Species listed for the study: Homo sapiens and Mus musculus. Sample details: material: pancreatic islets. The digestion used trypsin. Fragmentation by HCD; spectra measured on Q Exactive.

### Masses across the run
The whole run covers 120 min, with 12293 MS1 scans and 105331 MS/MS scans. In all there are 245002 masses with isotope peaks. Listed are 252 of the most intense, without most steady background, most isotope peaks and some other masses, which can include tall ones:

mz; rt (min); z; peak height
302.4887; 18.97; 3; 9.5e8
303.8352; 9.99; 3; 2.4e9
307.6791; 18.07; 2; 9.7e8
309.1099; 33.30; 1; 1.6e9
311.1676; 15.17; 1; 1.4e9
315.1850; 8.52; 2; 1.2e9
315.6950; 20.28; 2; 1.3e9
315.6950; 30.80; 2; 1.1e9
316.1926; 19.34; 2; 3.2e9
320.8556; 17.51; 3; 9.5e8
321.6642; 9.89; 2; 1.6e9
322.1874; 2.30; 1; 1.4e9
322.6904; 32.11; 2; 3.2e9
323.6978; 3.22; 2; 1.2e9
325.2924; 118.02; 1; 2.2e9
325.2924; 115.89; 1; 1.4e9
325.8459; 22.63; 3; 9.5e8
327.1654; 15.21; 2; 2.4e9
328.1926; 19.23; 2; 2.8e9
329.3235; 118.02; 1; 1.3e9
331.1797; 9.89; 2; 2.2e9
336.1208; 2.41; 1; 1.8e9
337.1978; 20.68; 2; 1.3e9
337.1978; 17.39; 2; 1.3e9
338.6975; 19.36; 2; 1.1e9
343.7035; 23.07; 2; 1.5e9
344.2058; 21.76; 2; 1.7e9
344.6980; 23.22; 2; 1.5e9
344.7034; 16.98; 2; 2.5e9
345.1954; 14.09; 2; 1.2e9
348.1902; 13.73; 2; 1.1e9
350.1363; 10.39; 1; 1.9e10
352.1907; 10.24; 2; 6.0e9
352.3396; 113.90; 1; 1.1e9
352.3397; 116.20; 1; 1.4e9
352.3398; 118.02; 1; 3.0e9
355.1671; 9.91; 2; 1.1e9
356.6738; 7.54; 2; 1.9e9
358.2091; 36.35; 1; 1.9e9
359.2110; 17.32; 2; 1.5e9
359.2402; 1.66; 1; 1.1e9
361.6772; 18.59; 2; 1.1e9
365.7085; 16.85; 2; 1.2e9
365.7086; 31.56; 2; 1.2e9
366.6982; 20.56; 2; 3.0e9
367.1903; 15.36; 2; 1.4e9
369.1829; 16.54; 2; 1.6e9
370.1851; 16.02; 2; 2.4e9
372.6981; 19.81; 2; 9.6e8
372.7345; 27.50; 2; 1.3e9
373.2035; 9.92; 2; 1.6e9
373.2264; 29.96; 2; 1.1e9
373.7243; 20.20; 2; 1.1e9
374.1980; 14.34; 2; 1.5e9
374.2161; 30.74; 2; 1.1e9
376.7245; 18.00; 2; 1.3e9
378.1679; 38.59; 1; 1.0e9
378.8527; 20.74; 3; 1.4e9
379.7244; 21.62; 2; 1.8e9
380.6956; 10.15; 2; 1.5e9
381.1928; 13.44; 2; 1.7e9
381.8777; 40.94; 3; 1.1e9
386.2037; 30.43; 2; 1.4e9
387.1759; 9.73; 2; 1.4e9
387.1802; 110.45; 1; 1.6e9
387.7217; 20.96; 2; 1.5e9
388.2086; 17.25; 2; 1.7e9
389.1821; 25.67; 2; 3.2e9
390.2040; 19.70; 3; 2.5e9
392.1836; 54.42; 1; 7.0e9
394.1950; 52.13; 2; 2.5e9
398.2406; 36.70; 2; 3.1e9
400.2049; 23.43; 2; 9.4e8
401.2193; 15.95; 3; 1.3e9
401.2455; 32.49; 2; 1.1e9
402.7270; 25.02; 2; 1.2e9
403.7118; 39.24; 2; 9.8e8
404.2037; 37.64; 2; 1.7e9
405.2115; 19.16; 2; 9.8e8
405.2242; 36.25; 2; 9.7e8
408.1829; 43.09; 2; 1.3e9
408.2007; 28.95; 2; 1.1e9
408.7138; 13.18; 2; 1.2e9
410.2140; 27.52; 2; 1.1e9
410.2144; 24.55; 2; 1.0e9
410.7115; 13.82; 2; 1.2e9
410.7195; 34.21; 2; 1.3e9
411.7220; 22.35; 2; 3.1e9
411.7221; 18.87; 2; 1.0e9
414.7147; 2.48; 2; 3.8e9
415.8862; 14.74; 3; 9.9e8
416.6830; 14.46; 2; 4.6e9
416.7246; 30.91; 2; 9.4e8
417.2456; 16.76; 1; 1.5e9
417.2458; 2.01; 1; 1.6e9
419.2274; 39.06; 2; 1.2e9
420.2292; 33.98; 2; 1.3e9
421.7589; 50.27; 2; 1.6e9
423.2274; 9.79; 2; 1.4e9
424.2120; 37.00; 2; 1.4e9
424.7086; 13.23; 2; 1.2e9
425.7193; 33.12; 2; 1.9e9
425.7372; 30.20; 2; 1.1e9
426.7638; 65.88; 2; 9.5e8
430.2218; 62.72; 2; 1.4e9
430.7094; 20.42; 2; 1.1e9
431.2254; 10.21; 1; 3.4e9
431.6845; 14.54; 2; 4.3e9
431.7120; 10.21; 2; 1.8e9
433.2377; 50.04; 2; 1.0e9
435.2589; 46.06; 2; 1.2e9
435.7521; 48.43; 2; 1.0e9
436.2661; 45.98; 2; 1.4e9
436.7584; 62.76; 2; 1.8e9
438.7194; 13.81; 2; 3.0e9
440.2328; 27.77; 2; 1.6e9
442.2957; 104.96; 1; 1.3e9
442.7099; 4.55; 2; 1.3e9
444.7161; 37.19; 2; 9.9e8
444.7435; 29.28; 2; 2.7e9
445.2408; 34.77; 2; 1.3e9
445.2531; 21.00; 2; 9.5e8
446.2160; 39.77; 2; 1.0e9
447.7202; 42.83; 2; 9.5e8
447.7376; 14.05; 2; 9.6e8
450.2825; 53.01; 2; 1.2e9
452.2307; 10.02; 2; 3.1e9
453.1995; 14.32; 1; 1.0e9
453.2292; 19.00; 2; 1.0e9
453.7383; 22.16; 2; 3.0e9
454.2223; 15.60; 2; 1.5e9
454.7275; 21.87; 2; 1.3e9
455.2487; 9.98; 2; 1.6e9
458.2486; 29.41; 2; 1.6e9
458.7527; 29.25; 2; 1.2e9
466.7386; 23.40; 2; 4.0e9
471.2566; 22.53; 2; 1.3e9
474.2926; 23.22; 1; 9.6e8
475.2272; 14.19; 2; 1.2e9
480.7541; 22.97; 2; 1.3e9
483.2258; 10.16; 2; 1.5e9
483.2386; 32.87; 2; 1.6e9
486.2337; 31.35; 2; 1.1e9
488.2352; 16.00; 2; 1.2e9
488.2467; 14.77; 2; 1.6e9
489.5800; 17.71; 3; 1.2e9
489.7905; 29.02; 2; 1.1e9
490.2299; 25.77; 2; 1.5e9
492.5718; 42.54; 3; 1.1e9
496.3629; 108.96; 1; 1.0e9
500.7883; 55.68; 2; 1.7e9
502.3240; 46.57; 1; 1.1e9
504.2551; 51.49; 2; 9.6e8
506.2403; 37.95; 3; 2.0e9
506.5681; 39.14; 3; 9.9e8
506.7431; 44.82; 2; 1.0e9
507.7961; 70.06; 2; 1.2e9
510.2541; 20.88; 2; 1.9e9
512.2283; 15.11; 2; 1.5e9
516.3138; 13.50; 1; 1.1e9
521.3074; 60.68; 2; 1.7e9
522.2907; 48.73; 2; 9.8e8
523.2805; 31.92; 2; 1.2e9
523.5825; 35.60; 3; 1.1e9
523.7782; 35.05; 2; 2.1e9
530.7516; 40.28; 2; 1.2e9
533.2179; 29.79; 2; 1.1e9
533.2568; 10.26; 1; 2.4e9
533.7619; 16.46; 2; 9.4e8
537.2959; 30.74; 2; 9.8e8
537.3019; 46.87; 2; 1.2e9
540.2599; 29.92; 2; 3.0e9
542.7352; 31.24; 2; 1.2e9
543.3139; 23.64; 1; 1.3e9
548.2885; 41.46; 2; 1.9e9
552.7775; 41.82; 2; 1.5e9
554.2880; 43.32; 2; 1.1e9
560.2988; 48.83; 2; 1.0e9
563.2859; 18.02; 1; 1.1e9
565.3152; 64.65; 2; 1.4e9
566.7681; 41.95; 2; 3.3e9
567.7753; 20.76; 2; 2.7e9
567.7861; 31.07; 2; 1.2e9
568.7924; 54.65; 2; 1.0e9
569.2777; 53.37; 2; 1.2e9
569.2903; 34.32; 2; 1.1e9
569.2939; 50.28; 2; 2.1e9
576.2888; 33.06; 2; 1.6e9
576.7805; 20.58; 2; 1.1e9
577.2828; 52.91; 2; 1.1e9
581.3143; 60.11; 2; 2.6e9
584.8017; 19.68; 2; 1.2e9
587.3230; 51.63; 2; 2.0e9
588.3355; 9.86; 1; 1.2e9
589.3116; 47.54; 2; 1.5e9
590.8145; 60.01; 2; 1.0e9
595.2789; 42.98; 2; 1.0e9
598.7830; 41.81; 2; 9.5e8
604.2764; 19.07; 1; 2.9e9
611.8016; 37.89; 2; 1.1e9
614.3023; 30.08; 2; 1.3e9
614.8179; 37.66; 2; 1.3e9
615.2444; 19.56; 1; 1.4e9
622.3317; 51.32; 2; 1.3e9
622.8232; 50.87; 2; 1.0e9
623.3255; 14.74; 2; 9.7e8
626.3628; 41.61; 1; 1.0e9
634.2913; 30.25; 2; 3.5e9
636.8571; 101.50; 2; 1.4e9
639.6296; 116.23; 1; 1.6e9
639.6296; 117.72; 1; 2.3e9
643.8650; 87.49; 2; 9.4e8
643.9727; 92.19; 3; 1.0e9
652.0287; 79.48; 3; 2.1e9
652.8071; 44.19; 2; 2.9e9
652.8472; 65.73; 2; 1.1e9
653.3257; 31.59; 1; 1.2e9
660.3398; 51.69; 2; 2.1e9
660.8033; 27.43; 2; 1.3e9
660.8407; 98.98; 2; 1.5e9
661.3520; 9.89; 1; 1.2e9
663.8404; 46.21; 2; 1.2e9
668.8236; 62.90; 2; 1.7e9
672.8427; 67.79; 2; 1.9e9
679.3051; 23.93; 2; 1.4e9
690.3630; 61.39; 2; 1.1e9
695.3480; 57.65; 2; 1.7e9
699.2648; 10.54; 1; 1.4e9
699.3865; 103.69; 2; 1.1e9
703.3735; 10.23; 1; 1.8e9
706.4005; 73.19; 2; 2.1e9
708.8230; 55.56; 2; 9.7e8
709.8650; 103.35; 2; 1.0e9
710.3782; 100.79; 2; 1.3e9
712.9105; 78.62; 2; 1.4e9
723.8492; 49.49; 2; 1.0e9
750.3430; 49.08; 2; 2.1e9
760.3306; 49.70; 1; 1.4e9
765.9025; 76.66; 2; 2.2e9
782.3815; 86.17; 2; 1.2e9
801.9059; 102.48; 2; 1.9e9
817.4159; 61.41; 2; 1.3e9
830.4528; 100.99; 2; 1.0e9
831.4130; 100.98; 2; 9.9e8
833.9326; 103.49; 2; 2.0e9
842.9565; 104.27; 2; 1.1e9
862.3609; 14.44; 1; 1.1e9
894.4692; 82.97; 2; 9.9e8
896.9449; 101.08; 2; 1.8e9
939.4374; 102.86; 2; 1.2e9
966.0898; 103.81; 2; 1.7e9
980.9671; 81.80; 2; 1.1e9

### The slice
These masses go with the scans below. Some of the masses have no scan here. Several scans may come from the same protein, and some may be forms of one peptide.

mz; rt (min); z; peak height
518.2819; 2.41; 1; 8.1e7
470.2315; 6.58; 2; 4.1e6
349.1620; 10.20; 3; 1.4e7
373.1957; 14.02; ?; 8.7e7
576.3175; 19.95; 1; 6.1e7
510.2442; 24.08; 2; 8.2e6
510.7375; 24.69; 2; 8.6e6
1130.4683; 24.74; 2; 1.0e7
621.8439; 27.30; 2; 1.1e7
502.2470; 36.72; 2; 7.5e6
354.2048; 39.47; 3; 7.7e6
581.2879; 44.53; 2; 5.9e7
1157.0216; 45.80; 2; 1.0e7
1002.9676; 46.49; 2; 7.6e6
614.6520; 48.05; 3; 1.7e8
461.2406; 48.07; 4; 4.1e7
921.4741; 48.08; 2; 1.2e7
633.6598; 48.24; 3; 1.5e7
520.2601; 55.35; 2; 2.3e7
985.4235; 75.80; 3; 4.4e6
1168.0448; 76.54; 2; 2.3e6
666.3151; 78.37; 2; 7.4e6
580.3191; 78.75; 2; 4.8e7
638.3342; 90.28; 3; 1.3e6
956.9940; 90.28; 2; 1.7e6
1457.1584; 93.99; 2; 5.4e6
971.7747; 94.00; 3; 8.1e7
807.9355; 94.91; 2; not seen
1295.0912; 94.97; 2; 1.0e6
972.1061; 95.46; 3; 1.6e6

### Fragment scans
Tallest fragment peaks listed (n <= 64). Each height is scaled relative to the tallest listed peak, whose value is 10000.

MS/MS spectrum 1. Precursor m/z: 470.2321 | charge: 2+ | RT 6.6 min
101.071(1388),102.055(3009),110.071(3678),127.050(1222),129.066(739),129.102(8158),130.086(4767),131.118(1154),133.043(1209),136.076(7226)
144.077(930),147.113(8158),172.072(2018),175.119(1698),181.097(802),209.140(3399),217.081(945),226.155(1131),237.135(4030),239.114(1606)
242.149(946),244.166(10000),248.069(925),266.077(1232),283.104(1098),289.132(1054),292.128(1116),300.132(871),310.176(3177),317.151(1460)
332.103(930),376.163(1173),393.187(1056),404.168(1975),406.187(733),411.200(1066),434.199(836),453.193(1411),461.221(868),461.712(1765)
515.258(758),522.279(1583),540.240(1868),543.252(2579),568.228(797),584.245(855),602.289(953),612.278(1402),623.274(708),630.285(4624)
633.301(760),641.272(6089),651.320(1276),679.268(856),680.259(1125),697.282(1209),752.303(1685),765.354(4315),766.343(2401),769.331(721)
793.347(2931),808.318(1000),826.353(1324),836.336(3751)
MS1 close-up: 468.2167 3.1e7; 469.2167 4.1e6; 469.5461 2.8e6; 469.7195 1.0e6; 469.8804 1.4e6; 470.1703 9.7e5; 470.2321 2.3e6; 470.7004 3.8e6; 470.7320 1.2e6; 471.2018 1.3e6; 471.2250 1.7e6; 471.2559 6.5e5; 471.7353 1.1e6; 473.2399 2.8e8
Leading candidate: REQESYK
Certainty: very likely, 85%
Next best: something unlisted, long shot, 15%
Interpreted peaks:
m/z 147.113: y(1)
m/z 310.176: y(2)
m/z 543.252: b(4)
m/z 630.285: b(5)
m/z 793.347: b(6)
m/z 129.102: y(1)-H2O
m/z 130.086: y(1)-NH3
m/z 612.278: b(5)-H2O
m/z 515.258: a(4)
m/z 602.289: a(5)
m/z 765.354: a(6)
m/z 461.221: parent-H2O^2
m/z 461.712: parent-NH3^2
m/z 101.071: Imm-Q
m/z 102.055: Imm-E
m/z 136.076: Imm-Y
Likely also present: NGQGNC(+57.02)YK [z=2] - b(2) 172.072, b(3) 300.132, y(5) 641.272, y(6) 769.331, y(7) 826.353

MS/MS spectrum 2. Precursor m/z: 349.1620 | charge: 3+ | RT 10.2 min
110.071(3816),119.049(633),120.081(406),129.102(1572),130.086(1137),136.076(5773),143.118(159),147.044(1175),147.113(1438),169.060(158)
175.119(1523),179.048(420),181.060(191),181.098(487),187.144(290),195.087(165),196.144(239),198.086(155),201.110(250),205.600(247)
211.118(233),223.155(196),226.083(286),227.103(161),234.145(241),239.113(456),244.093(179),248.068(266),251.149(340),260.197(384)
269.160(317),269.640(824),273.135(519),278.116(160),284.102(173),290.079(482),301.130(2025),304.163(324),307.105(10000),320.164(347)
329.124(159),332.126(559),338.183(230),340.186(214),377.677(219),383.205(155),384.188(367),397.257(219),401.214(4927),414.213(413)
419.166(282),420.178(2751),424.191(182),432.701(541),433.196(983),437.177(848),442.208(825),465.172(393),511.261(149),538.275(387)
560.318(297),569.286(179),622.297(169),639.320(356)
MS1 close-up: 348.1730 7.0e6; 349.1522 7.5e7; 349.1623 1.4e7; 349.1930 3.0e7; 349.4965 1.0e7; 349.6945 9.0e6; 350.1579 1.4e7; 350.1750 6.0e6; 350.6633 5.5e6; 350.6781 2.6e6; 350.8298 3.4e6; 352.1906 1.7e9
Leading candidate: YQDTHPER
Certainty: near certain, 99%
Interpreted peaks:
m/z 175.119: y(1)
m/z 304.163: y(2)
m/z 401.214: y(3)
m/z 201.110: y(3)^2
m/z 538.275: y(4)
m/z 269.640: y(4)^2
m/z 639.320: y(5)
m/z 320.164: y(5)^2
m/z 377.677: y(6)^2
m/z 383.205: y(3)-H2O
m/z 384.188: y(3)-NH3
m/z 622.297: y(5)-NH3
m/z 432.701: y(7)-H2O^2
m/z 433.196: y(7)-NH3^2
m/z 110.071: Imm-H
m/z 136.076: Imm-Y

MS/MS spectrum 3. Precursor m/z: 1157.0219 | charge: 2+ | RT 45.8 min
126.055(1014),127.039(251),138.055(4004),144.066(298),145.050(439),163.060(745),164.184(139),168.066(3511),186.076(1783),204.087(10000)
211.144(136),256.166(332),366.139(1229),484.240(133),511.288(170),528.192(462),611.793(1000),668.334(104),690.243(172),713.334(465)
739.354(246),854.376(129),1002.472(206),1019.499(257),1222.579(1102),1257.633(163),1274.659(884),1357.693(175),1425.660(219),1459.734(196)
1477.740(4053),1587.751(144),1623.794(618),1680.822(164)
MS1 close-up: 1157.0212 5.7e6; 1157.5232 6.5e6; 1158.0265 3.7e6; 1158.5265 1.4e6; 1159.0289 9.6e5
Leading candidate: unknown

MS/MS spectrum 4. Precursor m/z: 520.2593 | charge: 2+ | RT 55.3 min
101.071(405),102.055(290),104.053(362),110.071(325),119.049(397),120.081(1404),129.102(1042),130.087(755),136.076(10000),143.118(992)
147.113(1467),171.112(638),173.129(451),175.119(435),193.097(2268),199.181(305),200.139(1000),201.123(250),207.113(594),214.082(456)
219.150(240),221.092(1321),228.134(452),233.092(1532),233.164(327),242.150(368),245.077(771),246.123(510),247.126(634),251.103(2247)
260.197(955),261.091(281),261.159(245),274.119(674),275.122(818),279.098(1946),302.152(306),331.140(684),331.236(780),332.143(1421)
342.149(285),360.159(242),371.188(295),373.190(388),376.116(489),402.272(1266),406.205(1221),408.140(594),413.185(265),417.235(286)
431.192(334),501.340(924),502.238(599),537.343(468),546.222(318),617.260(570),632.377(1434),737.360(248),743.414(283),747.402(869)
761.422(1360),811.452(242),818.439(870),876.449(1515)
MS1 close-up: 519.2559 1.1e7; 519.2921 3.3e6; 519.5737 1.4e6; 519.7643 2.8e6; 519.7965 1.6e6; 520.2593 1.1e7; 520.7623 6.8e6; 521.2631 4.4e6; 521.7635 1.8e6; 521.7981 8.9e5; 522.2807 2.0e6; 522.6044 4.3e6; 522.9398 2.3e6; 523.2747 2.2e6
Leading candidate: YDEEKSLR
Certainty: toss-up, 40%
Next best: something unlisted, toss-up, 60%
Interpreted peaks:
m/z 175.119: y(1)
m/z 632.377: y(5)
m/z 761.422: y(6)
m/z 876.449: y(7)
m/z 279.098: b(2)
m/z 408.140: b(3)
m/z 743.414: y(6)-H2O
m/z 261.091: b(2)-H2O
m/z 251.103: a(2)
m/z 102.055: Imm-E
m/z 136.076: Imm-Y

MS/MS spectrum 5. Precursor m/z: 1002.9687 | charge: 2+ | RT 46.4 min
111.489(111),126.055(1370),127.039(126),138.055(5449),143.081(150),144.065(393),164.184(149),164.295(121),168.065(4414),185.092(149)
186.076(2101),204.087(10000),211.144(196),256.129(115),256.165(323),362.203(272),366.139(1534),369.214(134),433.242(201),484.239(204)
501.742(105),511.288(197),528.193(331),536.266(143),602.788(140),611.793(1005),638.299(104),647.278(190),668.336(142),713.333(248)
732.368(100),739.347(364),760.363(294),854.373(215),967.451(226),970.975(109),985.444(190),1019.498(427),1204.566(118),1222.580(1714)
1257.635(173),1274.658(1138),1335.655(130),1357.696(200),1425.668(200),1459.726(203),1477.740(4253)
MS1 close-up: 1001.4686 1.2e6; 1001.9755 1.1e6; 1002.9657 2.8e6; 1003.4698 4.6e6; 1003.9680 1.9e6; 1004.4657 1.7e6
Leading candidate: AAIPSALDTN(+730.26)SSK
Certainty: very likely, 90%
Interpreted peaks:
m/z 536.266: y(5)
m/z 1019.498: y(10)
m/z 143.081: b(2)
m/z 256.165: b(3)
m/z 511.288: b(6)
m/z 501.742: y(10)-NH3^2
m/z 138.055: HexNAc fragment
m/z 144.065: HexNAc fragment
m/z 168.065: HexNAc-2H2O
m/z 186.076: HexNAc-H2O
m/z 204.087: HexNAc
m/z 366.139: HexHexNAc
m/z 528.193: Hex2HexNAc
m/z 1274.658: Y0
m/z 1477.740: Y1
m/z 185.092: internal PS
m/z 211.144: internal IP
m/z 256.129: internal PSA
m/z 369.214: internal AIPS
m/z 484.239: internal PSALD

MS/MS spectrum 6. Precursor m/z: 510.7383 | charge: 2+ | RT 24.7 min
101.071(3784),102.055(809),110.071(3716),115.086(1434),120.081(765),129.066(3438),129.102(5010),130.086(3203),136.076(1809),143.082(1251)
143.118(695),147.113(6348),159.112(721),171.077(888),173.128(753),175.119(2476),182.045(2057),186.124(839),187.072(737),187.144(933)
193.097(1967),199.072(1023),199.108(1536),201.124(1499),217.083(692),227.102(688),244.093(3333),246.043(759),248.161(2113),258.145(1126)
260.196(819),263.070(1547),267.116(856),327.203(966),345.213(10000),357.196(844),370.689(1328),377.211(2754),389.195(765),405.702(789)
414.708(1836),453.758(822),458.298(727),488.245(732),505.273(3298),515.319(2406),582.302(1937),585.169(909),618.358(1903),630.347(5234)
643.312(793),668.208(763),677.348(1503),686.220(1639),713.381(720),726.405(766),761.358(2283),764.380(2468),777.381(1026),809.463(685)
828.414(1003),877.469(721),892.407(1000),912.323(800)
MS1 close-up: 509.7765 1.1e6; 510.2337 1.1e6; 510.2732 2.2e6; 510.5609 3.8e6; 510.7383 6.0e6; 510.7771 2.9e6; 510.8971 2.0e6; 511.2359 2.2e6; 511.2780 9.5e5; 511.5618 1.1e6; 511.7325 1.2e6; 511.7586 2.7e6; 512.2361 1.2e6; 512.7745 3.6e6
Leading candidate: GADM(+15.99)N(+0.98)GLPTK
Certainty: near certain, 99%
Interpreted peaks:
m/z 147.113: y(1)
m/z 248.161: y(2)
m/z 345.213: y(3)
m/z 458.298: y(4)
m/z 515.319: y(5)
m/z 630.347: y(6)
m/z 777.381: y(7)
m/z 389.195: y(7)^2
m/z 892.407: y(8)
m/z 129.066: b(2)
m/z 244.093: b(3)
m/z 129.102: y(1)-H2O
m/z 130.086: y(1)-NH3
m/z 327.203: y(3)-H2O
m/z 713.381: y(7)-CH4SO
m/z 357.196: y(7)-CH4SO^2
m/z 828.414: y(8)-CH4SO
m/z 101.071: a(2)

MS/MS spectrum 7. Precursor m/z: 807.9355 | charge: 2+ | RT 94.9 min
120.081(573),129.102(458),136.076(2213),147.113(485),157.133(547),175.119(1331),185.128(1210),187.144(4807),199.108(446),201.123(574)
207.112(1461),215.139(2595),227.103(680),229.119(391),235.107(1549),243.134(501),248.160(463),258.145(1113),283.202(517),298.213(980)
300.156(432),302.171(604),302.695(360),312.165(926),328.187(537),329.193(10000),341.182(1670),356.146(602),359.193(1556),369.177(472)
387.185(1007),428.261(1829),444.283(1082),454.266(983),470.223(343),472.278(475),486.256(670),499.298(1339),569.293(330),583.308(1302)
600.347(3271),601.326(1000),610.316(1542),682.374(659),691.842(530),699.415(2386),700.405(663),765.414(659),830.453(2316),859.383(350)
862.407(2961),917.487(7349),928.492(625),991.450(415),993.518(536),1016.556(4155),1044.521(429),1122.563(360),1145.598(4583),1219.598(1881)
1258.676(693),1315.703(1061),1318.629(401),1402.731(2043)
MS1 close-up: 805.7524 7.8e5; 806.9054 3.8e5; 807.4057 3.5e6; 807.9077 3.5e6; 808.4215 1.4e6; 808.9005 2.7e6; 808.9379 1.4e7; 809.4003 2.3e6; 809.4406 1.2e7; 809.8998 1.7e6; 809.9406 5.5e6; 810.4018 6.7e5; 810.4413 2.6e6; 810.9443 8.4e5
Leading candidate: no confident match

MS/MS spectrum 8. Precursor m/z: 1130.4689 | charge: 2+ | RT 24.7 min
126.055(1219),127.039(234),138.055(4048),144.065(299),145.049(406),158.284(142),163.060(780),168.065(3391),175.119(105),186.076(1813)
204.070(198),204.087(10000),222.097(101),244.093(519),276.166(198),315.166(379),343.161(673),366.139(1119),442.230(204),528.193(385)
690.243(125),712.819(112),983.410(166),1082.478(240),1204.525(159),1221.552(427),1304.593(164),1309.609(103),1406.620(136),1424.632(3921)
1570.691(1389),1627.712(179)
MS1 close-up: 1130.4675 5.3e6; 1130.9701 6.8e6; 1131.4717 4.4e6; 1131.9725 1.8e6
Leading candidate: DAGVVC(+57.02)TN(+1038.38)ETR
Certainty: very likely, 90%
Interpreted peaks:
m/z 175.119: y(1)
m/z 276.166: y(2)
m/z 244.093: b(3)
m/z 343.161: b(4)
m/z 442.230: b(5)
m/z 315.166: a(4)
m/z 138.055: HexNAc fragment
m/z 144.065: HexNAc fragment
m/z 168.065: HexNAc-2H2O
m/z 186.076: HexNAc-H2O
m/z 204.087: HexNAc
m/z 366.139: HexHexNAc
m/z 528.193: Hex2HexNAc
m/z 712.819: Y1^2
m/z 1221.552: Y0
m/z 1424.632: Y1
m/z 1570.691: Y1+Fuc
m/z 1627.712: Y2

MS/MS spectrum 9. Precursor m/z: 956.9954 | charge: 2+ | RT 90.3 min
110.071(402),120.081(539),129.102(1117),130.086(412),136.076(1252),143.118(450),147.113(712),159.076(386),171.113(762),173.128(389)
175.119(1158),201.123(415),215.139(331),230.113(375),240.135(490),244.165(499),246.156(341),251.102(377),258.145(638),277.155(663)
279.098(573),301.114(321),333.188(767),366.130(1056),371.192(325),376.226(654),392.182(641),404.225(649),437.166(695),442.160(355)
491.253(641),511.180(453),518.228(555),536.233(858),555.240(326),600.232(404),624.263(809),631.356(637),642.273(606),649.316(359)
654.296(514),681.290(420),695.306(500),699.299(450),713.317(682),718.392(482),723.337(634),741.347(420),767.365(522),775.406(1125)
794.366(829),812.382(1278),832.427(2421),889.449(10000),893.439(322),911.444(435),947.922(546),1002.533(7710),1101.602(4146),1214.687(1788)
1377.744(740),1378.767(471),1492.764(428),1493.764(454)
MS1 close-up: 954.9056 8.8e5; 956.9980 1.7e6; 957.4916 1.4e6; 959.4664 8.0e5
Leading candidate: VASYDYLVIGGGSGGLASAR
Certainty: near certain, 99%
Interpreted peaks:
m/z 175.119: y(1)
m/z 246.156: y(2)
m/z 333.188: y(3)
m/z 404.225: y(4)
m/z 631.356: y(7)
m/z 775.406: y(9)
m/z 832.427: y(10)
m/z 889.449: y(11)
m/z 1002.533: y(12)
m/z 1101.602: y(13)
m/z 1214.687: y(14)
m/z 1377.744: y(15)
m/z 1492.764: y(16)
m/z 171.113: b(2)
m/z 258.145: b(3)
m/z 536.233: b(5)
m/z 699.299: b(6)
m/z 812.382: b(7)
m/z 911.444: b(8)
m/z 240.135: b(3)-H2O
m/z 518.228: b(5)-H2O
m/z 681.290: b(6)-H2O
m/z 794.366: b(7)-H2O
m/z 893.439: b(8)-H2O
m/z 143.118: a(2)
m/z 159.076: internal AS
m/z 230.113: internal ASA
m/z 251.102: internal SY
m/z 277.155: internal YL
m/z 279.098: internal YD
m/z 366.130: internal SYD
m/z 376.226: internal YLV
m/z 392.182: internal DYL
m/z 437.166: internal ASYD
m/z 442.160: internal YDY
m/z 491.253: internal DYLV
m/z 136.076: Imm-Y
m/z 1493.764: y(16) iso1

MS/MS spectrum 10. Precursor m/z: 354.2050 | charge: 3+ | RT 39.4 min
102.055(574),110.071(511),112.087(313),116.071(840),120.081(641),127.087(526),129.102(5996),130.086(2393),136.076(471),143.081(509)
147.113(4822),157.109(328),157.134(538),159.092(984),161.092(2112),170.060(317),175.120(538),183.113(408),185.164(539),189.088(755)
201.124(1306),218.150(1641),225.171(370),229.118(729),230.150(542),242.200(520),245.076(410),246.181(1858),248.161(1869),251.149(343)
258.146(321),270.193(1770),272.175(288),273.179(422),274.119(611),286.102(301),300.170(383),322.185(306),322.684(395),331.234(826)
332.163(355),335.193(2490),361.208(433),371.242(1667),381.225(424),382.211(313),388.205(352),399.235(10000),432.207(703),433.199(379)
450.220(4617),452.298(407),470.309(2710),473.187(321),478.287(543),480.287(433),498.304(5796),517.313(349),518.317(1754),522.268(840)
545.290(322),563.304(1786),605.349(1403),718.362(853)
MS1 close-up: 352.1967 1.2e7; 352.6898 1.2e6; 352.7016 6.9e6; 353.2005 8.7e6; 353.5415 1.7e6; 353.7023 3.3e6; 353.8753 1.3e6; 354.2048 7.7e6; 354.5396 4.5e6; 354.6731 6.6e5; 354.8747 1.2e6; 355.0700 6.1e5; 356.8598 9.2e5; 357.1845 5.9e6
Leading candidate: RLEVLDSTK
Certainty: near certain, 99%
Interpreted peaks:
m/z 147.113: y(1)
m/z 248.161: y(2)
m/z 335.193: y(3)
m/z 450.220: y(4)
m/z 563.304: y(5)
m/z 270.193: b(2)
m/z 399.235: b(3)
m/z 498.304: b(4)
m/z 129.102: y(1)-H2O
m/z 130.086: y(1)-NH3
m/z 230.150: y(2)-H2O
m/z 116.071: y(2)-NH3^2
m/z 432.207: y(4)-H2O
m/z 545.290: y(5)-H2O
m/z 322.684: y(6)-H2O^2
m/z 127.087: b(2)-NH3^2
m/z 381.225: b(3)-H2O
m/z 382.211: b(3)-NH3
m/z 242.200: a(2)
m/z 371.242: a(3)
m/z 470.309: a(4)
m/z 161.092: internal ST-CO
m/z 189.088: internal ST
m/z 201.124: internal EV-CO
m/z 229.118: internal EV
m/z 102.055: Imm-E
m/z 112.087: Imm-R-NH3

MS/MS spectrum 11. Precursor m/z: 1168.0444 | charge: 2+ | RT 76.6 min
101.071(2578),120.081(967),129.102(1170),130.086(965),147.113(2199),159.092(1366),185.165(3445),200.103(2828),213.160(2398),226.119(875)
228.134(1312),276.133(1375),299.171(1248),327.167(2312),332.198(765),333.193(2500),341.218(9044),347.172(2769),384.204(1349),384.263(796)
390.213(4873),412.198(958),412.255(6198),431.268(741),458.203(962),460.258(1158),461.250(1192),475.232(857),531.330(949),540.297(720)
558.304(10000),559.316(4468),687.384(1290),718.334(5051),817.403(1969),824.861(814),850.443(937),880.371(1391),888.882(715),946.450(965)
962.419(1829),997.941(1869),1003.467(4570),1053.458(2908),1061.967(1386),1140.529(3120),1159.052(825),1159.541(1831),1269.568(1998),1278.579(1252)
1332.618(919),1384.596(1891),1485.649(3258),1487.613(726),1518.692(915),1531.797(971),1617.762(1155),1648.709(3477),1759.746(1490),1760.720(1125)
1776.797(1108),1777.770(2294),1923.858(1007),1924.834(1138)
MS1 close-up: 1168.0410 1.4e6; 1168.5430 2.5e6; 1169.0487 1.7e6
Leading candidate: GLQMKC(+57.02)VFC(+57.02)HKTGATSGC(+57.02)HR
Certainty: toss-up, 60%
Next best: something unlisted, toss-up, 40%
Interpreted peaks:
m/z 1518.692: y(13)
m/z 1617.762: y(14)
m/z 1777.770: y(15)
m/z 299.171: b(3)
m/z 558.304: b(5)
m/z 718.334: b(6)
m/z 817.403: b(7)
m/z 1759.746: y(15)-H2O
m/z 1760.720: y(15)-NH3
m/z 880.371: y(15)-H2O^2
m/z 412.198: b(4)-H2O
m/z 540.297: b(5)-H2O
m/z 946.450: b(8)-H2O
m/z 1159.052: parent-H2O^2
m/z 1159.541: parent-NH3^2
m/z 101.071: Imm-Q
m/z 120.081: Imm-F

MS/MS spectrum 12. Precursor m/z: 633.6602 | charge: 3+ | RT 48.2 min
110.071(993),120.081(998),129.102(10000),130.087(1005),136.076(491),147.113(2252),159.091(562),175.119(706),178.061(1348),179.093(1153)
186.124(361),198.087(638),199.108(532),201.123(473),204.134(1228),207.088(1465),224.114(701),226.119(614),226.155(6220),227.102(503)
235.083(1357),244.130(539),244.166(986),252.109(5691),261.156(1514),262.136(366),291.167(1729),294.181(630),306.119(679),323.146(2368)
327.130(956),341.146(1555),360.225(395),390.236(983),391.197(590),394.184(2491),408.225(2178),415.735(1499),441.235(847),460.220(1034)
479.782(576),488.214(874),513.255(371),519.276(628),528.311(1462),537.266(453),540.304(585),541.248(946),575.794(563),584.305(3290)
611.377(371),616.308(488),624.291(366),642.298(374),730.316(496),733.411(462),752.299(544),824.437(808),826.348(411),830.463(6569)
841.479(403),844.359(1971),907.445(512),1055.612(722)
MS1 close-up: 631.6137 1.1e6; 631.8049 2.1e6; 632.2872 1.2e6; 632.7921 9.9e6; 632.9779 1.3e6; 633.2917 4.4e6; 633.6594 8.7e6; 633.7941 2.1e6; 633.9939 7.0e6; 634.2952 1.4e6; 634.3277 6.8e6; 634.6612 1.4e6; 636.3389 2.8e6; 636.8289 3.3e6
Leading candidate: (+57.02)-GHAAFTSDPKPTIEVSGK
Certainty: toss-up, 50%
Next best: GH(+57.02)AAFTSDPKPTIEVSGK, long shot, 25%; something unlisted, long shot, 25%
Localization is not certain.
Interpreted peaks, taking the likeliest candidate:
m/z 147.113: y(1)
m/z 204.134: y(2)
m/z 291.167: y(3)
m/z 390.236: y(4)
m/z 519.276: y(5)
m/z 733.411: y(7)
m/z 830.463: y(8)
m/z 415.735: y(8)^2
m/z 479.782: y(9)^2
m/z 1055.612: y(10)
m/z 528.311: y(10)^2
m/z 824.437: y(16)^2
m/z 252.109: b(2)
m/z 323.146: b(3)
m/z 394.184: b(4)
m/z 541.248: b(5)
m/z 642.298: b(6)
m/z 844.359: b(8)
m/z 129.102: y(1)-H2O
m/z 130.087: y(1)-NH3
m/z 186.124: y(2)-H2O
m/z 624.291: b(6)-H2O
m/z 826.348: b(8)-H2O
m/z 224.114: a(2)
m/z 513.255: a(5)
m/z 199.108: internal PT
m/z 226.119: internal VSG-H2O
m/z 226.155: internal PK
m/z 244.130: internal VSG
m/z 391.197: internal AAFT
m/z 441.235: internal PTIE
m/z 540.304: internal PTIEV
m/z 110.071: Imm-H
m/z 120.081: Imm-F

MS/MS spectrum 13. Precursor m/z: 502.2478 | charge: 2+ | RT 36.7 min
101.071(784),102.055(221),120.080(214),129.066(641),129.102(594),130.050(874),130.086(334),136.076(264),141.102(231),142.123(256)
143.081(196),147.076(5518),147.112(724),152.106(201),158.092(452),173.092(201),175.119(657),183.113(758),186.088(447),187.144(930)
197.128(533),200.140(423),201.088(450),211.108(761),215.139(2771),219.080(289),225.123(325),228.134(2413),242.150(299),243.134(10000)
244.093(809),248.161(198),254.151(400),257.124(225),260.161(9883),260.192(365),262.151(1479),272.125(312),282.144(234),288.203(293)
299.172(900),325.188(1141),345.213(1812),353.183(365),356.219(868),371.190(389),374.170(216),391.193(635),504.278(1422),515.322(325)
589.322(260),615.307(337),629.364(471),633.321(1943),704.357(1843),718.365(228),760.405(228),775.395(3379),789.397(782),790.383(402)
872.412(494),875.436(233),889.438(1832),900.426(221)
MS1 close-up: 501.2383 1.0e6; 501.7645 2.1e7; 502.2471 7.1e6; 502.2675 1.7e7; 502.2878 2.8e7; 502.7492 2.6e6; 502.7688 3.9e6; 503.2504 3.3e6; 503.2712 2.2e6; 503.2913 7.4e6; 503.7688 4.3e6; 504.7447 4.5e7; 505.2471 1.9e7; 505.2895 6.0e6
Compared with scan 6, the neutral mass is about 16.98 Da lighter. Shared peaks include that scan's b(2), b(3), y(1), y(2), y(3) and y(5). Moved by the same mass: that scan's y(7) to 760.405, y(8) to 875.436.
Leading candidate: GADMNGLPTK
Certainty: very likely, 90%
Interpreted peaks:
m/z 147.112: y(1)
m/z 248.161: y(2)
m/z 345.213: y(3)
m/z 515.322: y(5)
m/z 629.364: y(6)
m/z 760.405: y(7)
m/z 875.436: y(8)
m/z 129.066: b(2)
m/z 244.093: b(3)
m/z 129.102: y(1)-H2O
m/z 130.086: y(1)-NH3
m/z 101.071: a(2)

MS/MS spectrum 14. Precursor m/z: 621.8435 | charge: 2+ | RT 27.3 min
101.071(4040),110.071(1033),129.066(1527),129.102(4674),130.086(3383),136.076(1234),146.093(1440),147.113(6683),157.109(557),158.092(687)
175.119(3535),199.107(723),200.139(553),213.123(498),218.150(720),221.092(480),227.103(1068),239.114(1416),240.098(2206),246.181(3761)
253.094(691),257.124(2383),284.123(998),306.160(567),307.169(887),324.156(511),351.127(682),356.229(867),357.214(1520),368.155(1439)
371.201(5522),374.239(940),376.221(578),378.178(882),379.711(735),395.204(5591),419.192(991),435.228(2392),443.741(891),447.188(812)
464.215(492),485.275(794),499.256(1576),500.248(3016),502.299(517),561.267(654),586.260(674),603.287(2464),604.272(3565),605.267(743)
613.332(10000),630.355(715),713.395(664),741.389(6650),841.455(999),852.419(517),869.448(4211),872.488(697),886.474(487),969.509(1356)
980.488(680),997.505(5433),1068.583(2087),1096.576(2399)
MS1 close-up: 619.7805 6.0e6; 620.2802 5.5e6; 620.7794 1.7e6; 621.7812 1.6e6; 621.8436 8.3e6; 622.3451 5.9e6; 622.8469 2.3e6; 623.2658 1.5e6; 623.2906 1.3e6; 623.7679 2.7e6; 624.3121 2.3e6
Leading candidate: RVDELQQQVK
Certainty: near certain, 99%
Interpreted peaks:
m/z 147.113: y(1)
m/z 246.181: y(2)
m/z 374.239: y(3)
m/z 502.299: y(4)
m/z 630.355: y(5)
m/z 872.488: y(7)
m/z 371.201: b(3)
m/z 500.248: b(4)
m/z 613.332: b(5)
m/z 307.169: b(5)^2
m/z 741.389: b(6)
m/z 869.448: b(7)
m/z 435.228: b(7)^2
m/z 997.505: b(8)
m/z 499.256: b(8)^2
m/z 1096.576: b(9)
m/z 129.102: y(1)-H2O
m/z 130.086: y(1)-NH3
m/z 356.229: y(3)-H2O
m/z 357.214: y(3)-NH3
m/z 485.275: y(4)-NH3
m/z 969.509: y(8)-H2O
m/z 852.419: b(7)-NH3
m/z 980.488: b(8)-NH3
m/z 713.395: a(6)
m/z 841.455: a(7)
m/z 1068.583: a(9)
m/z 257.124: internal QQ
m/z 101.071: Imm-Q

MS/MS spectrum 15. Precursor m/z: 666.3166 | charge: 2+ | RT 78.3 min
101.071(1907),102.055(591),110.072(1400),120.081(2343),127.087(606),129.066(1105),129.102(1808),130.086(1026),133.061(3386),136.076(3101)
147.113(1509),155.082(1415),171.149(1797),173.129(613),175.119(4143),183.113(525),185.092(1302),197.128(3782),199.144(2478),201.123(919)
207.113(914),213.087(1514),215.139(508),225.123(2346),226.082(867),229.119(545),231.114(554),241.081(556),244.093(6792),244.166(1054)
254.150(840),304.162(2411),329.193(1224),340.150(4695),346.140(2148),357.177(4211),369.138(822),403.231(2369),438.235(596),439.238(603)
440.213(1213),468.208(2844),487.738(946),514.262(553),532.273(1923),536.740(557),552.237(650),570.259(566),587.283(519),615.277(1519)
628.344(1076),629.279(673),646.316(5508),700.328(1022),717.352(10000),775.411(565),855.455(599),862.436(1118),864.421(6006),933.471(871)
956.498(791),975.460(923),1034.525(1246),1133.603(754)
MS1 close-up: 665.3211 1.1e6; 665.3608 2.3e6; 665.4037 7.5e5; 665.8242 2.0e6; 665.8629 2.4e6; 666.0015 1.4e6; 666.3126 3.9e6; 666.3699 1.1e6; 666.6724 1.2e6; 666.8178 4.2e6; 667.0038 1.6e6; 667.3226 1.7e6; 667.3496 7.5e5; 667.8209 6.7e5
Leading candidate: (-17.03)-QIDQFANEVER
Certainty: near certain, 99%
Interpreted peaks:
m/z 175.119: y(1)
m/z 304.162: y(2)
m/z 403.231: y(3)
m/z 532.273: y(4)
m/z 646.316: y(5)
m/z 717.352: y(6)
m/z 864.421: y(7)
m/z 225.123: b(2)
m/z 340.150: b(3)
m/z 468.208: b(4)
m/z 615.277: b(5)
m/z 514.262: y(4)-H2O
m/z 700.328: y(6)-NH3
m/z 975.460: y(8)-NH3
m/z 487.738: y(8)-H2O^2
m/z 207.113: b(2)-H2O
m/z 197.128: a(2)
m/z 440.213: a(4)
m/z 587.283: a(5)
m/z 201.123: internal ID-CO
m/z 229.119: internal ID
m/z 244.093: internal DQ
m/z 357.177: internal IDQ
m/z 101.071: Imm-Q
m/z 102.055: Imm-E
m/z 120.081: Imm-F

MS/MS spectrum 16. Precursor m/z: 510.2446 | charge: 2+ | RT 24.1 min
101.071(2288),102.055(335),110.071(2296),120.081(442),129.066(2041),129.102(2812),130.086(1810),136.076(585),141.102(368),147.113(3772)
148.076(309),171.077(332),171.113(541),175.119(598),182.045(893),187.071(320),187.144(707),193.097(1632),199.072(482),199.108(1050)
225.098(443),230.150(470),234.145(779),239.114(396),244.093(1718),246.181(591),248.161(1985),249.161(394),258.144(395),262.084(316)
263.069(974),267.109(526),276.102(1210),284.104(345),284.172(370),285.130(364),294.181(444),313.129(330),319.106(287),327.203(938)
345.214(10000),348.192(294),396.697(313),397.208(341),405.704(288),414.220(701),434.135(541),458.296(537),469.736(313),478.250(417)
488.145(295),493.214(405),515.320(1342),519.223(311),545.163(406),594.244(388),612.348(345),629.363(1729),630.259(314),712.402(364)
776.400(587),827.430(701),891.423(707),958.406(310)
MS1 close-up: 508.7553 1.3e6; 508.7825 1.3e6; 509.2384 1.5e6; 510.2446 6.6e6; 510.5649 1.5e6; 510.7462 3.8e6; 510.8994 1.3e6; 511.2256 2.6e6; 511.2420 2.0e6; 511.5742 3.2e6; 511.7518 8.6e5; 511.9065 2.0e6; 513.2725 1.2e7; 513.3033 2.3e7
Against scan 6, the neutral mass is about 0.99 Da lighter. Recurring here: scan 6's b(2), b(3), y(1), y(2), y(3), y(4) and y(5). Moved by the same mass: scan 6's y(6) to 629.363, y(7) to 776.400, y(8) to 891.423.
Leading candidate: GADM(+15.99)NGLPTK
Certainty: near certain, 99%
Interpreted peaks:
m/z 147.113: y(1)
m/z 248.161: y(2)
m/z 345.214: y(3)
m/z 458.296: y(4)
m/z 515.320: y(5)
m/z 629.363: y(6)
m/z 776.400: y(7)
m/z 891.423: y(8)
m/z 129.066: b(2)
m/z 244.093: b(3)
m/z 129.102: y(1)-H2O
m/z 130.086: y(1)-NH3
m/z 230.150: y(2)-H2O
m/z 327.203: y(3)-H2O
m/z 249.161: y(5)-H2O^2
m/z 712.402: y(7)-CH4SO
m/z 827.430: y(8)-CH4SO
m/z 488.145: b(5)-NH3
m/z 545.163: b(6)-NH3
m/z 101.071: a(2)
m/z 478.250: parent-CH4SO^2
m/z 171.113: internal GL
m/z 187.071: internal AD
m/z 199.108: internal PT
m/z 262.084: internal M(+15.99)N
m/z 263.069: internal DM(+15.99)
m/z 319.106: internal M(+15.99)NG
m/z 434.135: internal DM(+15.99)NG

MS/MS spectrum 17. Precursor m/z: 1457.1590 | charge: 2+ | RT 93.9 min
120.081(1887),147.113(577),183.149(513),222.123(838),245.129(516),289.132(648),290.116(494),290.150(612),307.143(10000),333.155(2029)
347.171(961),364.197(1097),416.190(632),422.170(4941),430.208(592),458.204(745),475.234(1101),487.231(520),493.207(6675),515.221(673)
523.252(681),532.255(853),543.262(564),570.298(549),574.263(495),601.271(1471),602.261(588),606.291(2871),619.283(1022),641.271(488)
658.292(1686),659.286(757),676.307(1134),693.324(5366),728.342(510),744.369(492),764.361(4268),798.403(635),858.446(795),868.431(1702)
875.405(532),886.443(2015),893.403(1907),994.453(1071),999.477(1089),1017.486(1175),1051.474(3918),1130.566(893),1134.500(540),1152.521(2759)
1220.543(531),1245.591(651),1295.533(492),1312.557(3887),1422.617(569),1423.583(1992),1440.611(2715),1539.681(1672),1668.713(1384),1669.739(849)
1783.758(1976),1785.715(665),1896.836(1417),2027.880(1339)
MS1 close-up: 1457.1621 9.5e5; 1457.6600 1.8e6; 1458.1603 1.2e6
Leading candidate: AAFGQGSGPIMLDEVQC(+57.02)TGTEASLADC(+57.02)K
Certainty: near certain, 99%
Interpreted peaks:
m/z 147.113: y(1)
m/z 307.143: y(2)
m/z 422.170: y(3)
m/z 493.207: y(4)
m/z 606.291: y(5)
m/z 693.324: y(6)
m/z 764.361: y(7)
m/z 893.403: y(8)
m/z 994.453: y(9)
m/z 1051.474: y(10)
m/z 1152.521: y(11)
m/z 1312.557: y(12)
m/z 1440.611: y(13)
m/z 1539.681: y(14)
m/z 1668.713: y(15)
m/z 1783.758: y(16)
m/z 1896.836: y(17)
m/z 2027.880: y(18)
m/z 290.150: b(3)
m/z 347.171: b(4)
m/z 475.234: b(5)
m/z 532.255: b(6)
m/z 619.283: b(7)
m/z 676.307: b(8)
m/z 886.443: b(10)
m/z 1017.486: b(11)
m/z 1130.566: b(12)
m/z 1245.591: b(13)
m/z 289.132: y(2)-H2O
m/z 290.116: y(2)-NH3
m/z 1134.500: y(11)-H2O
m/z 1295.533: y(12)-NH3
m/z 1423.583: y(13)-NH3
m/z 458.204: b(5)-NH3
m/z 515.221: b(6)-NH3
m/z 601.271: b(7)-H2O
m/z 602.261: b(7)-NH3
m/z 658.292: b(8)-H2O
m/z 868.431: b(10)-H2O
m/z 999.477: b(11)-H2O
m/z 858.446: a(10)
m/z 333.155: internal FGQ
m/z 570.298: internal PIMLD
m/z 120.081: Imm-F

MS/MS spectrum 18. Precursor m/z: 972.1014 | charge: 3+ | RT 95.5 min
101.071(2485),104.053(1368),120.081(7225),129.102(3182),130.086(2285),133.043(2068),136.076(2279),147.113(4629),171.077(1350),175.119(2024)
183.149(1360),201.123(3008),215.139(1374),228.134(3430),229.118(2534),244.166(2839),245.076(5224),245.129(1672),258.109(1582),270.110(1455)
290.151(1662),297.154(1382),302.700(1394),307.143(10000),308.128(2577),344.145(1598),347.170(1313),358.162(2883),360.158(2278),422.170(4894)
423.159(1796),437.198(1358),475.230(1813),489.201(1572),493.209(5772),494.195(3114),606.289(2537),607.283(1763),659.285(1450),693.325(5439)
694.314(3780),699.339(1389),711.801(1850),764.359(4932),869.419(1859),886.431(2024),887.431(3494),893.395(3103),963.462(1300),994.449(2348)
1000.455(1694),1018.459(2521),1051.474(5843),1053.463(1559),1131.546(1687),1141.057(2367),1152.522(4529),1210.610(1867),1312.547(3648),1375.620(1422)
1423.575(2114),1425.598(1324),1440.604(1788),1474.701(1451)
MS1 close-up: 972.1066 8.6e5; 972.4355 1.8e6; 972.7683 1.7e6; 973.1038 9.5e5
Compared with scan 17, the neutral mass is about 0.98 Da heavier. Shared peaks include scan 17's y(6), y(7), y(8), y(9), y(10), y(11), y(12) and y(13). Shifted by that mass: scan 17's b(10) to 887.431, b(11) to 1018.459, b(12) to 1131.546.
Leading candidate: AAFGQ(+0.98)GSGPIMLDEVQC(+57.02)TGTEASLADC(+57.02)K
Certainty: toss-up, 55%
Next best: something unlisted, toss-up, 45%
Interpreted peaks:
m/z 147.113: y(1)
m/z 307.143: y(2)
m/z 422.170: y(3)
m/z 493.209: y(4)
m/z 606.289: y(5)
m/z 693.325: y(6)
m/z 764.359: y(7)
m/z 893.395: y(8)
m/z 994.449: y(9)
m/z 1051.474: y(10)
m/z 1152.522: y(11)
m/z 1312.547: y(12)
m/z 1440.604: y(13)
m/z 290.151: b(3)
m/z 347.170: b(4)
m/z 887.431: b(10)
m/z 1018.459: b(11)
m/z 1131.546: b(12)
m/z 1375.620: b(14)
m/z 1474.701: b(15)
m/z 129.102: y(1)-H2O
m/z 130.086: y(1)-NH3
m/z 1423.575: y(13)-NH3
m/z 711.801: y(13)-H2O^2
m/z 659.285: b(8)-H2O
m/z 869.419: b(10)-H2O
m/z 1000.455: b(11)-H2O
m/z 201.123: internal SL
m/z 228.134: internal VQ
m/z 229.118: internal LD
m/z 245.076: internal DE
m/z 245.129: internal IM
m/z 344.145: internal DEV
m/z 358.162: internal LDE
m/z 360.158: internal MLD
m/z 489.201: internal MLDE
m/z 699.339: internal PIMLDE
m/z 101.071: Imm-Q
m/z 104.053: Imm-M
m/z 120.081: Imm-F
m/z 133.043: Imm-C(cam)

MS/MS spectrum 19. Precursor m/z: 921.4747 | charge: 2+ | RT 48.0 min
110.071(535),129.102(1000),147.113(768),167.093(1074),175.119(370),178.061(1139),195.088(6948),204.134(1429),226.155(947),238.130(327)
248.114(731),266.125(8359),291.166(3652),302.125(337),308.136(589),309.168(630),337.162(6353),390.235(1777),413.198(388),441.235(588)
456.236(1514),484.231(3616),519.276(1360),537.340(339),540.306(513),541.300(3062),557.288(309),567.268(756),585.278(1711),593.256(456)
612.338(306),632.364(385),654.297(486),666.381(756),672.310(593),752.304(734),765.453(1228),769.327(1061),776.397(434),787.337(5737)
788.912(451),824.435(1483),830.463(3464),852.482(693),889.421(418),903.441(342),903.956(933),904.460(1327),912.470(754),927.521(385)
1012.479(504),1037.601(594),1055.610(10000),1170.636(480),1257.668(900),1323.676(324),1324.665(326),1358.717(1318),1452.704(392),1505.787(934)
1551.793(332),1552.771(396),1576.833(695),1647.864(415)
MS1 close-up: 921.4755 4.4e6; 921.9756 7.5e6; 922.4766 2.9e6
Leading candidate: GHAAFTSDPKPTIEVSGK
Certainty: near certain, 99%
Interpreted peaks:
m/z 147.113: y(1)
m/z 204.134: y(2)
m/z 291.166: y(3)
m/z 390.235: y(4)
m/z 519.276: y(5)
m/z 632.364: y(6)
m/z 830.463: y(8)
m/z 1055.610: y(10)
m/z 1170.636: y(11)
m/z 1257.668: y(12)
m/z 1358.717: y(13)
m/z 1505.787: y(14)
m/z 1576.833: y(15)
m/z 788.912: y(15)^2
m/z 1647.864: y(16)
m/z 824.435: y(16)^2
m/z 195.088: b(2)
m/z 266.125: b(3)
m/z 337.162: b(4)
m/z 484.231: b(5)
m/z 585.278: b(6)
m/z 672.310: b(7)
m/z 787.337: b(8)
m/z 1012.479: b(10)
m/z 1323.676: b(13)
m/z 1452.704: b(14)
m/z 1551.793: b(15)
m/z 776.397: b(15)^2
m/z 129.102: y(1)-H2O
m/z 1037.601: y(10)-H2O
m/z 248.114: b(3)-H2O
m/z 567.268: b(6)-H2O
m/z 654.297: b(7)-H2O
m/z 769.327: b(8)-H2O
m/z 167.093: a(2)
m/z 238.130: a(3)
m/z 309.168: a(4)
m/z 456.236: a(5)
m/z 912.470: parent-H2O^2
m/z 226.155: internal PK
m/z 441.235: internal PTIE
m/z 537.340: internal PKPTI
m/z 540.306: internal PTIEV
m/z 666.381: internal PKPTIE
m/z 110.071: Imm-H

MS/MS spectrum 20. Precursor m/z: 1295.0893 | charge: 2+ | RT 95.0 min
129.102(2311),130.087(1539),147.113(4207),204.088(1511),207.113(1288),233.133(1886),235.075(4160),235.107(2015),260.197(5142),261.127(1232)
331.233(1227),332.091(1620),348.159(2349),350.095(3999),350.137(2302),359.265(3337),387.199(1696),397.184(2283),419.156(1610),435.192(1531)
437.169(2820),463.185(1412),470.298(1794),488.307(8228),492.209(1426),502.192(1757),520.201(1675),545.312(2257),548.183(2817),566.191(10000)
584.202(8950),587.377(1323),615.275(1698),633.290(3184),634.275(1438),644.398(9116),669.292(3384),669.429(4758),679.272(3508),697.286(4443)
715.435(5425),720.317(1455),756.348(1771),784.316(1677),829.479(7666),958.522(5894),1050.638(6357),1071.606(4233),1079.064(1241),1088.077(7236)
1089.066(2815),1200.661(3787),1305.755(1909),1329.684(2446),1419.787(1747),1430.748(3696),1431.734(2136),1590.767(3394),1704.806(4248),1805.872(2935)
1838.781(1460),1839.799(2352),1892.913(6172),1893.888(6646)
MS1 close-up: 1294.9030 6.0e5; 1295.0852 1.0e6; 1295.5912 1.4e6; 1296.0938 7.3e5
Leading candidate: SFDSM(+15.99)ISTNC(+57.02)TEELENAGVEVLK
Certainty: near certain, 99%
Interpreted peaks:
m/z 147.113: y(1)
m/z 260.197: y(2)
m/z 359.265: y(3)
m/z 488.307: y(4)
m/z 587.377: y(5)
m/z 644.398: y(6)
m/z 715.435: y(7)
m/z 829.479: y(8)
m/z 958.522: y(9)
m/z 1071.606: y(10)
m/z 1329.684: y(12)
m/z 1430.748: y(13)
m/z 1590.767: y(14)
m/z 1704.806: y(15)
m/z 1805.872: y(16)
m/z 235.107: b(2)
m/z 350.137: b(3)
m/z 437.169: b(4)
m/z 584.202: b(5)
m/z 697.286: b(6)
m/z 784.316: b(7)
m/z 129.102: y(1)-H2O
m/z 130.087: y(1)-NH3
m/z 470.298: y(4)-H2O
m/z 419.156: b(4)-H2O
m/z 520.201: b(5)-CH4SO
m/z 566.191: b(5)-H2O
m/z 633.290: b(6)-CH4SO
m/z 679.272: b(6)-H2O
m/z 720.317: b(7)-CH4SO
m/z 207.113: a(2)
m/z 669.292: a(6)
m/z 233.133: internal M(+15.99)I-CO
m/z 235.075: internal SM(+15.99)
m/z 261.127: internal M(+15.99)I
m/z 348.159: internal SM(+15.99)I
m/z 435.192: internal SM(+15.99)IS
m/z 463.185: internal DSM(+15.99)I

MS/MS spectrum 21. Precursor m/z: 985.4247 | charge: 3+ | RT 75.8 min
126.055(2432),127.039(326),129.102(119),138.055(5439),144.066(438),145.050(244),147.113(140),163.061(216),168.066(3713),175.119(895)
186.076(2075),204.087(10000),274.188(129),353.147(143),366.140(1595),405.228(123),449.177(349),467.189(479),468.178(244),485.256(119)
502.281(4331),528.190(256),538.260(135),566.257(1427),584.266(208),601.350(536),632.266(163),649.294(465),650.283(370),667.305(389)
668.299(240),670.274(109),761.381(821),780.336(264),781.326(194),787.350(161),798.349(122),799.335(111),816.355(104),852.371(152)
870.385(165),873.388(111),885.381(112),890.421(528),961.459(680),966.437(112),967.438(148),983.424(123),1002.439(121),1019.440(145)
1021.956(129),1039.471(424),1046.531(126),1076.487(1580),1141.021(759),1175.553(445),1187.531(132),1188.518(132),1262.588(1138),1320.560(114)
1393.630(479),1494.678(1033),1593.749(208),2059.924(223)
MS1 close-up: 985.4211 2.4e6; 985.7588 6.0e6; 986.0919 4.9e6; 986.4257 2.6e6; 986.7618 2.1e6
Leading candidate: EPGSNVTMSVDAEC(+57.02)VPMVR carrying about 876 Da of N-glycan of unsettled composition
Certainty: very likely, 90%
Interpreted peaks:
m/z 175.119: y(1)
m/z 274.188: y(2)
m/z 405.228: y(3)
m/z 502.281: y(4)
m/z 601.350: y(5)
m/z 761.381: y(6)
m/z 890.421: y(7)
m/z 961.459: y(8)
m/z 1076.487: y(9)
m/z 1175.553: y(10)
m/z 1262.588: y(11)
m/z 1393.630: y(12)
m/z 1494.678: y(13)
m/z 1593.749: y(14)
m/z 584.266: b(6)
m/z 816.355: b(8)
m/z 1188.518: b(12)
m/z 485.256: y(4)-NH3
m/z 873.388: y(7)-NH3
m/z 966.437: y(18)-NH3^2
m/z 353.147: b(4)-H2O
m/z 467.189: b(5)-H2O
m/z 566.257: b(6)-H2O
m/z 667.305: b(7)-H2O
m/z 798.349: b(8)-H2O
m/z 799.335: b(8)-NH3
m/z 885.381: b(9)-H2O
m/z 138.055: HexNAc fragment
m/z 144.066: HexNAc fragment
m/z 168.066: HexNAc-2H2O
m/z 186.076: HexNAc-H2O
m/z 204.087: HexNAc
m/z 366.140: HexHexNAc
m/z 528.190: Hex2HexNAc
m/z 1039.471: Y0^2
m/z 1141.021: Y1^2

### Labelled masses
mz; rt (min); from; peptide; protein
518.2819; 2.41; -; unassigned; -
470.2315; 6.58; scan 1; REQESYK; GOLGA5
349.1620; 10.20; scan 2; YQDTHPER; GMPPA
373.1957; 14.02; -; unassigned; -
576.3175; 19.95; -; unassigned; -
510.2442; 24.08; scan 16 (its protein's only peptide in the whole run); GADM(+15.99)NGLPTK; C18orf32 (rests on one peptide)
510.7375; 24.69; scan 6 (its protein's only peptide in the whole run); GADM(+15.99)N(+0.98)GLPTK; C18orf32 (rests on one peptide)
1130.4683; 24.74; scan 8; DAGVVC(+57.02)TN(+1038.38)ETR; LGALS3BP
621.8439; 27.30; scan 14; RVDELQQQVK; GOLGA5
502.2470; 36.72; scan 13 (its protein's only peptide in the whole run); GADMNGLPTK; C18orf32 (rests on one peptide)
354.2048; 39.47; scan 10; RLEVLDSTK; UQCRFS1 (or a close relative)
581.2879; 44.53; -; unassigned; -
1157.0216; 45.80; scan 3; unassigned; -
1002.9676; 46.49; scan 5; AAIPSALDTN(+730.26)SSK; LGALS3BP
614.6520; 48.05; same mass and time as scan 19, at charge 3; GHAAFTSDPKPTIEVSGK; GSR
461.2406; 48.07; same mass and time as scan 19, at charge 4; GHAAFTSDPKPTIEVSGK; GSR
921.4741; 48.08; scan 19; GHAAFTSDPKPTIEVSGK; GSR
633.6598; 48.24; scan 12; (+57.02)-GHAAFTSDPKPTIEVSGK (only a guess); GSR, if the peptide is right
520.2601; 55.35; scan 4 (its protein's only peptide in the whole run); YDEEKSLR (only a guess); Eea1, if the peptide is right (rests on one peptide)
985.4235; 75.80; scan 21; EPGSNVTMSVDAEC(+57.02)VPMVR with an N-glycan of about 876 Da, composition not settled; LGALS3BP
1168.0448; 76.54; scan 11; GLQMKC(+57.02)VFC(+57.02)HKTGATSGC(+57.02)HR (uncertain); KMT2C, if the peptide is right
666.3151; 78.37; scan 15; (-17.03)-QIDQFANEVER; BDH2
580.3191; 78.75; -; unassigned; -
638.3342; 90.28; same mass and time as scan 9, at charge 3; VASYDYLVIGGGSGGLASAR; GSR
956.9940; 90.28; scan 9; VASYDYLVIGGGSGGLASAR; GSR
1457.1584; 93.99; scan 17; AAFGQGSGPIMLDEVQC(+57.02)TGTEASLADC(+57.02)K; LGALS3BP
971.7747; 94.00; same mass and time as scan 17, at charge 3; AAFGQGSGPIMLDEVQC(+57.02)TGTEASLADC(+57.02)K; LGALS3BP
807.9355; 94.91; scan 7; unassigned; -
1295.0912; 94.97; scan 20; SFDSM(+15.99)ISTNC(+57.02)TEELENAGVEVLK; GSR
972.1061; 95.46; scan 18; AAFGQ(+0.98)GSGPIMLDEVQC(+57.02)TGTEASLADC(+57.02)K (uncertain); LGALS3BP, if the peptide is right

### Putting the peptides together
- Scans 1 and 14: 2 peptides of Golgin subfamily A member 5 (GOLGA5, Q8TBA6). These scans cover residues 363-369 and 406-415 of its 731 residues.
- Scans 5, 8, 17 and 21: 4 peptides of Galectin-3-binding protein (LGALS3BP, Q08380). These scans cover residues 77-104, 118-128, 188-206 and 542-554 of its 585 residues. Scan 18 may belong here too.
- Scans 9, 19 and 20: 3 peptides of Glutathione reductase, mitochondrial (GSR, P00390). These scans cover residues 62-81, 172-189 and 269-291 of its 522 residues. Scan 12 may belong here too.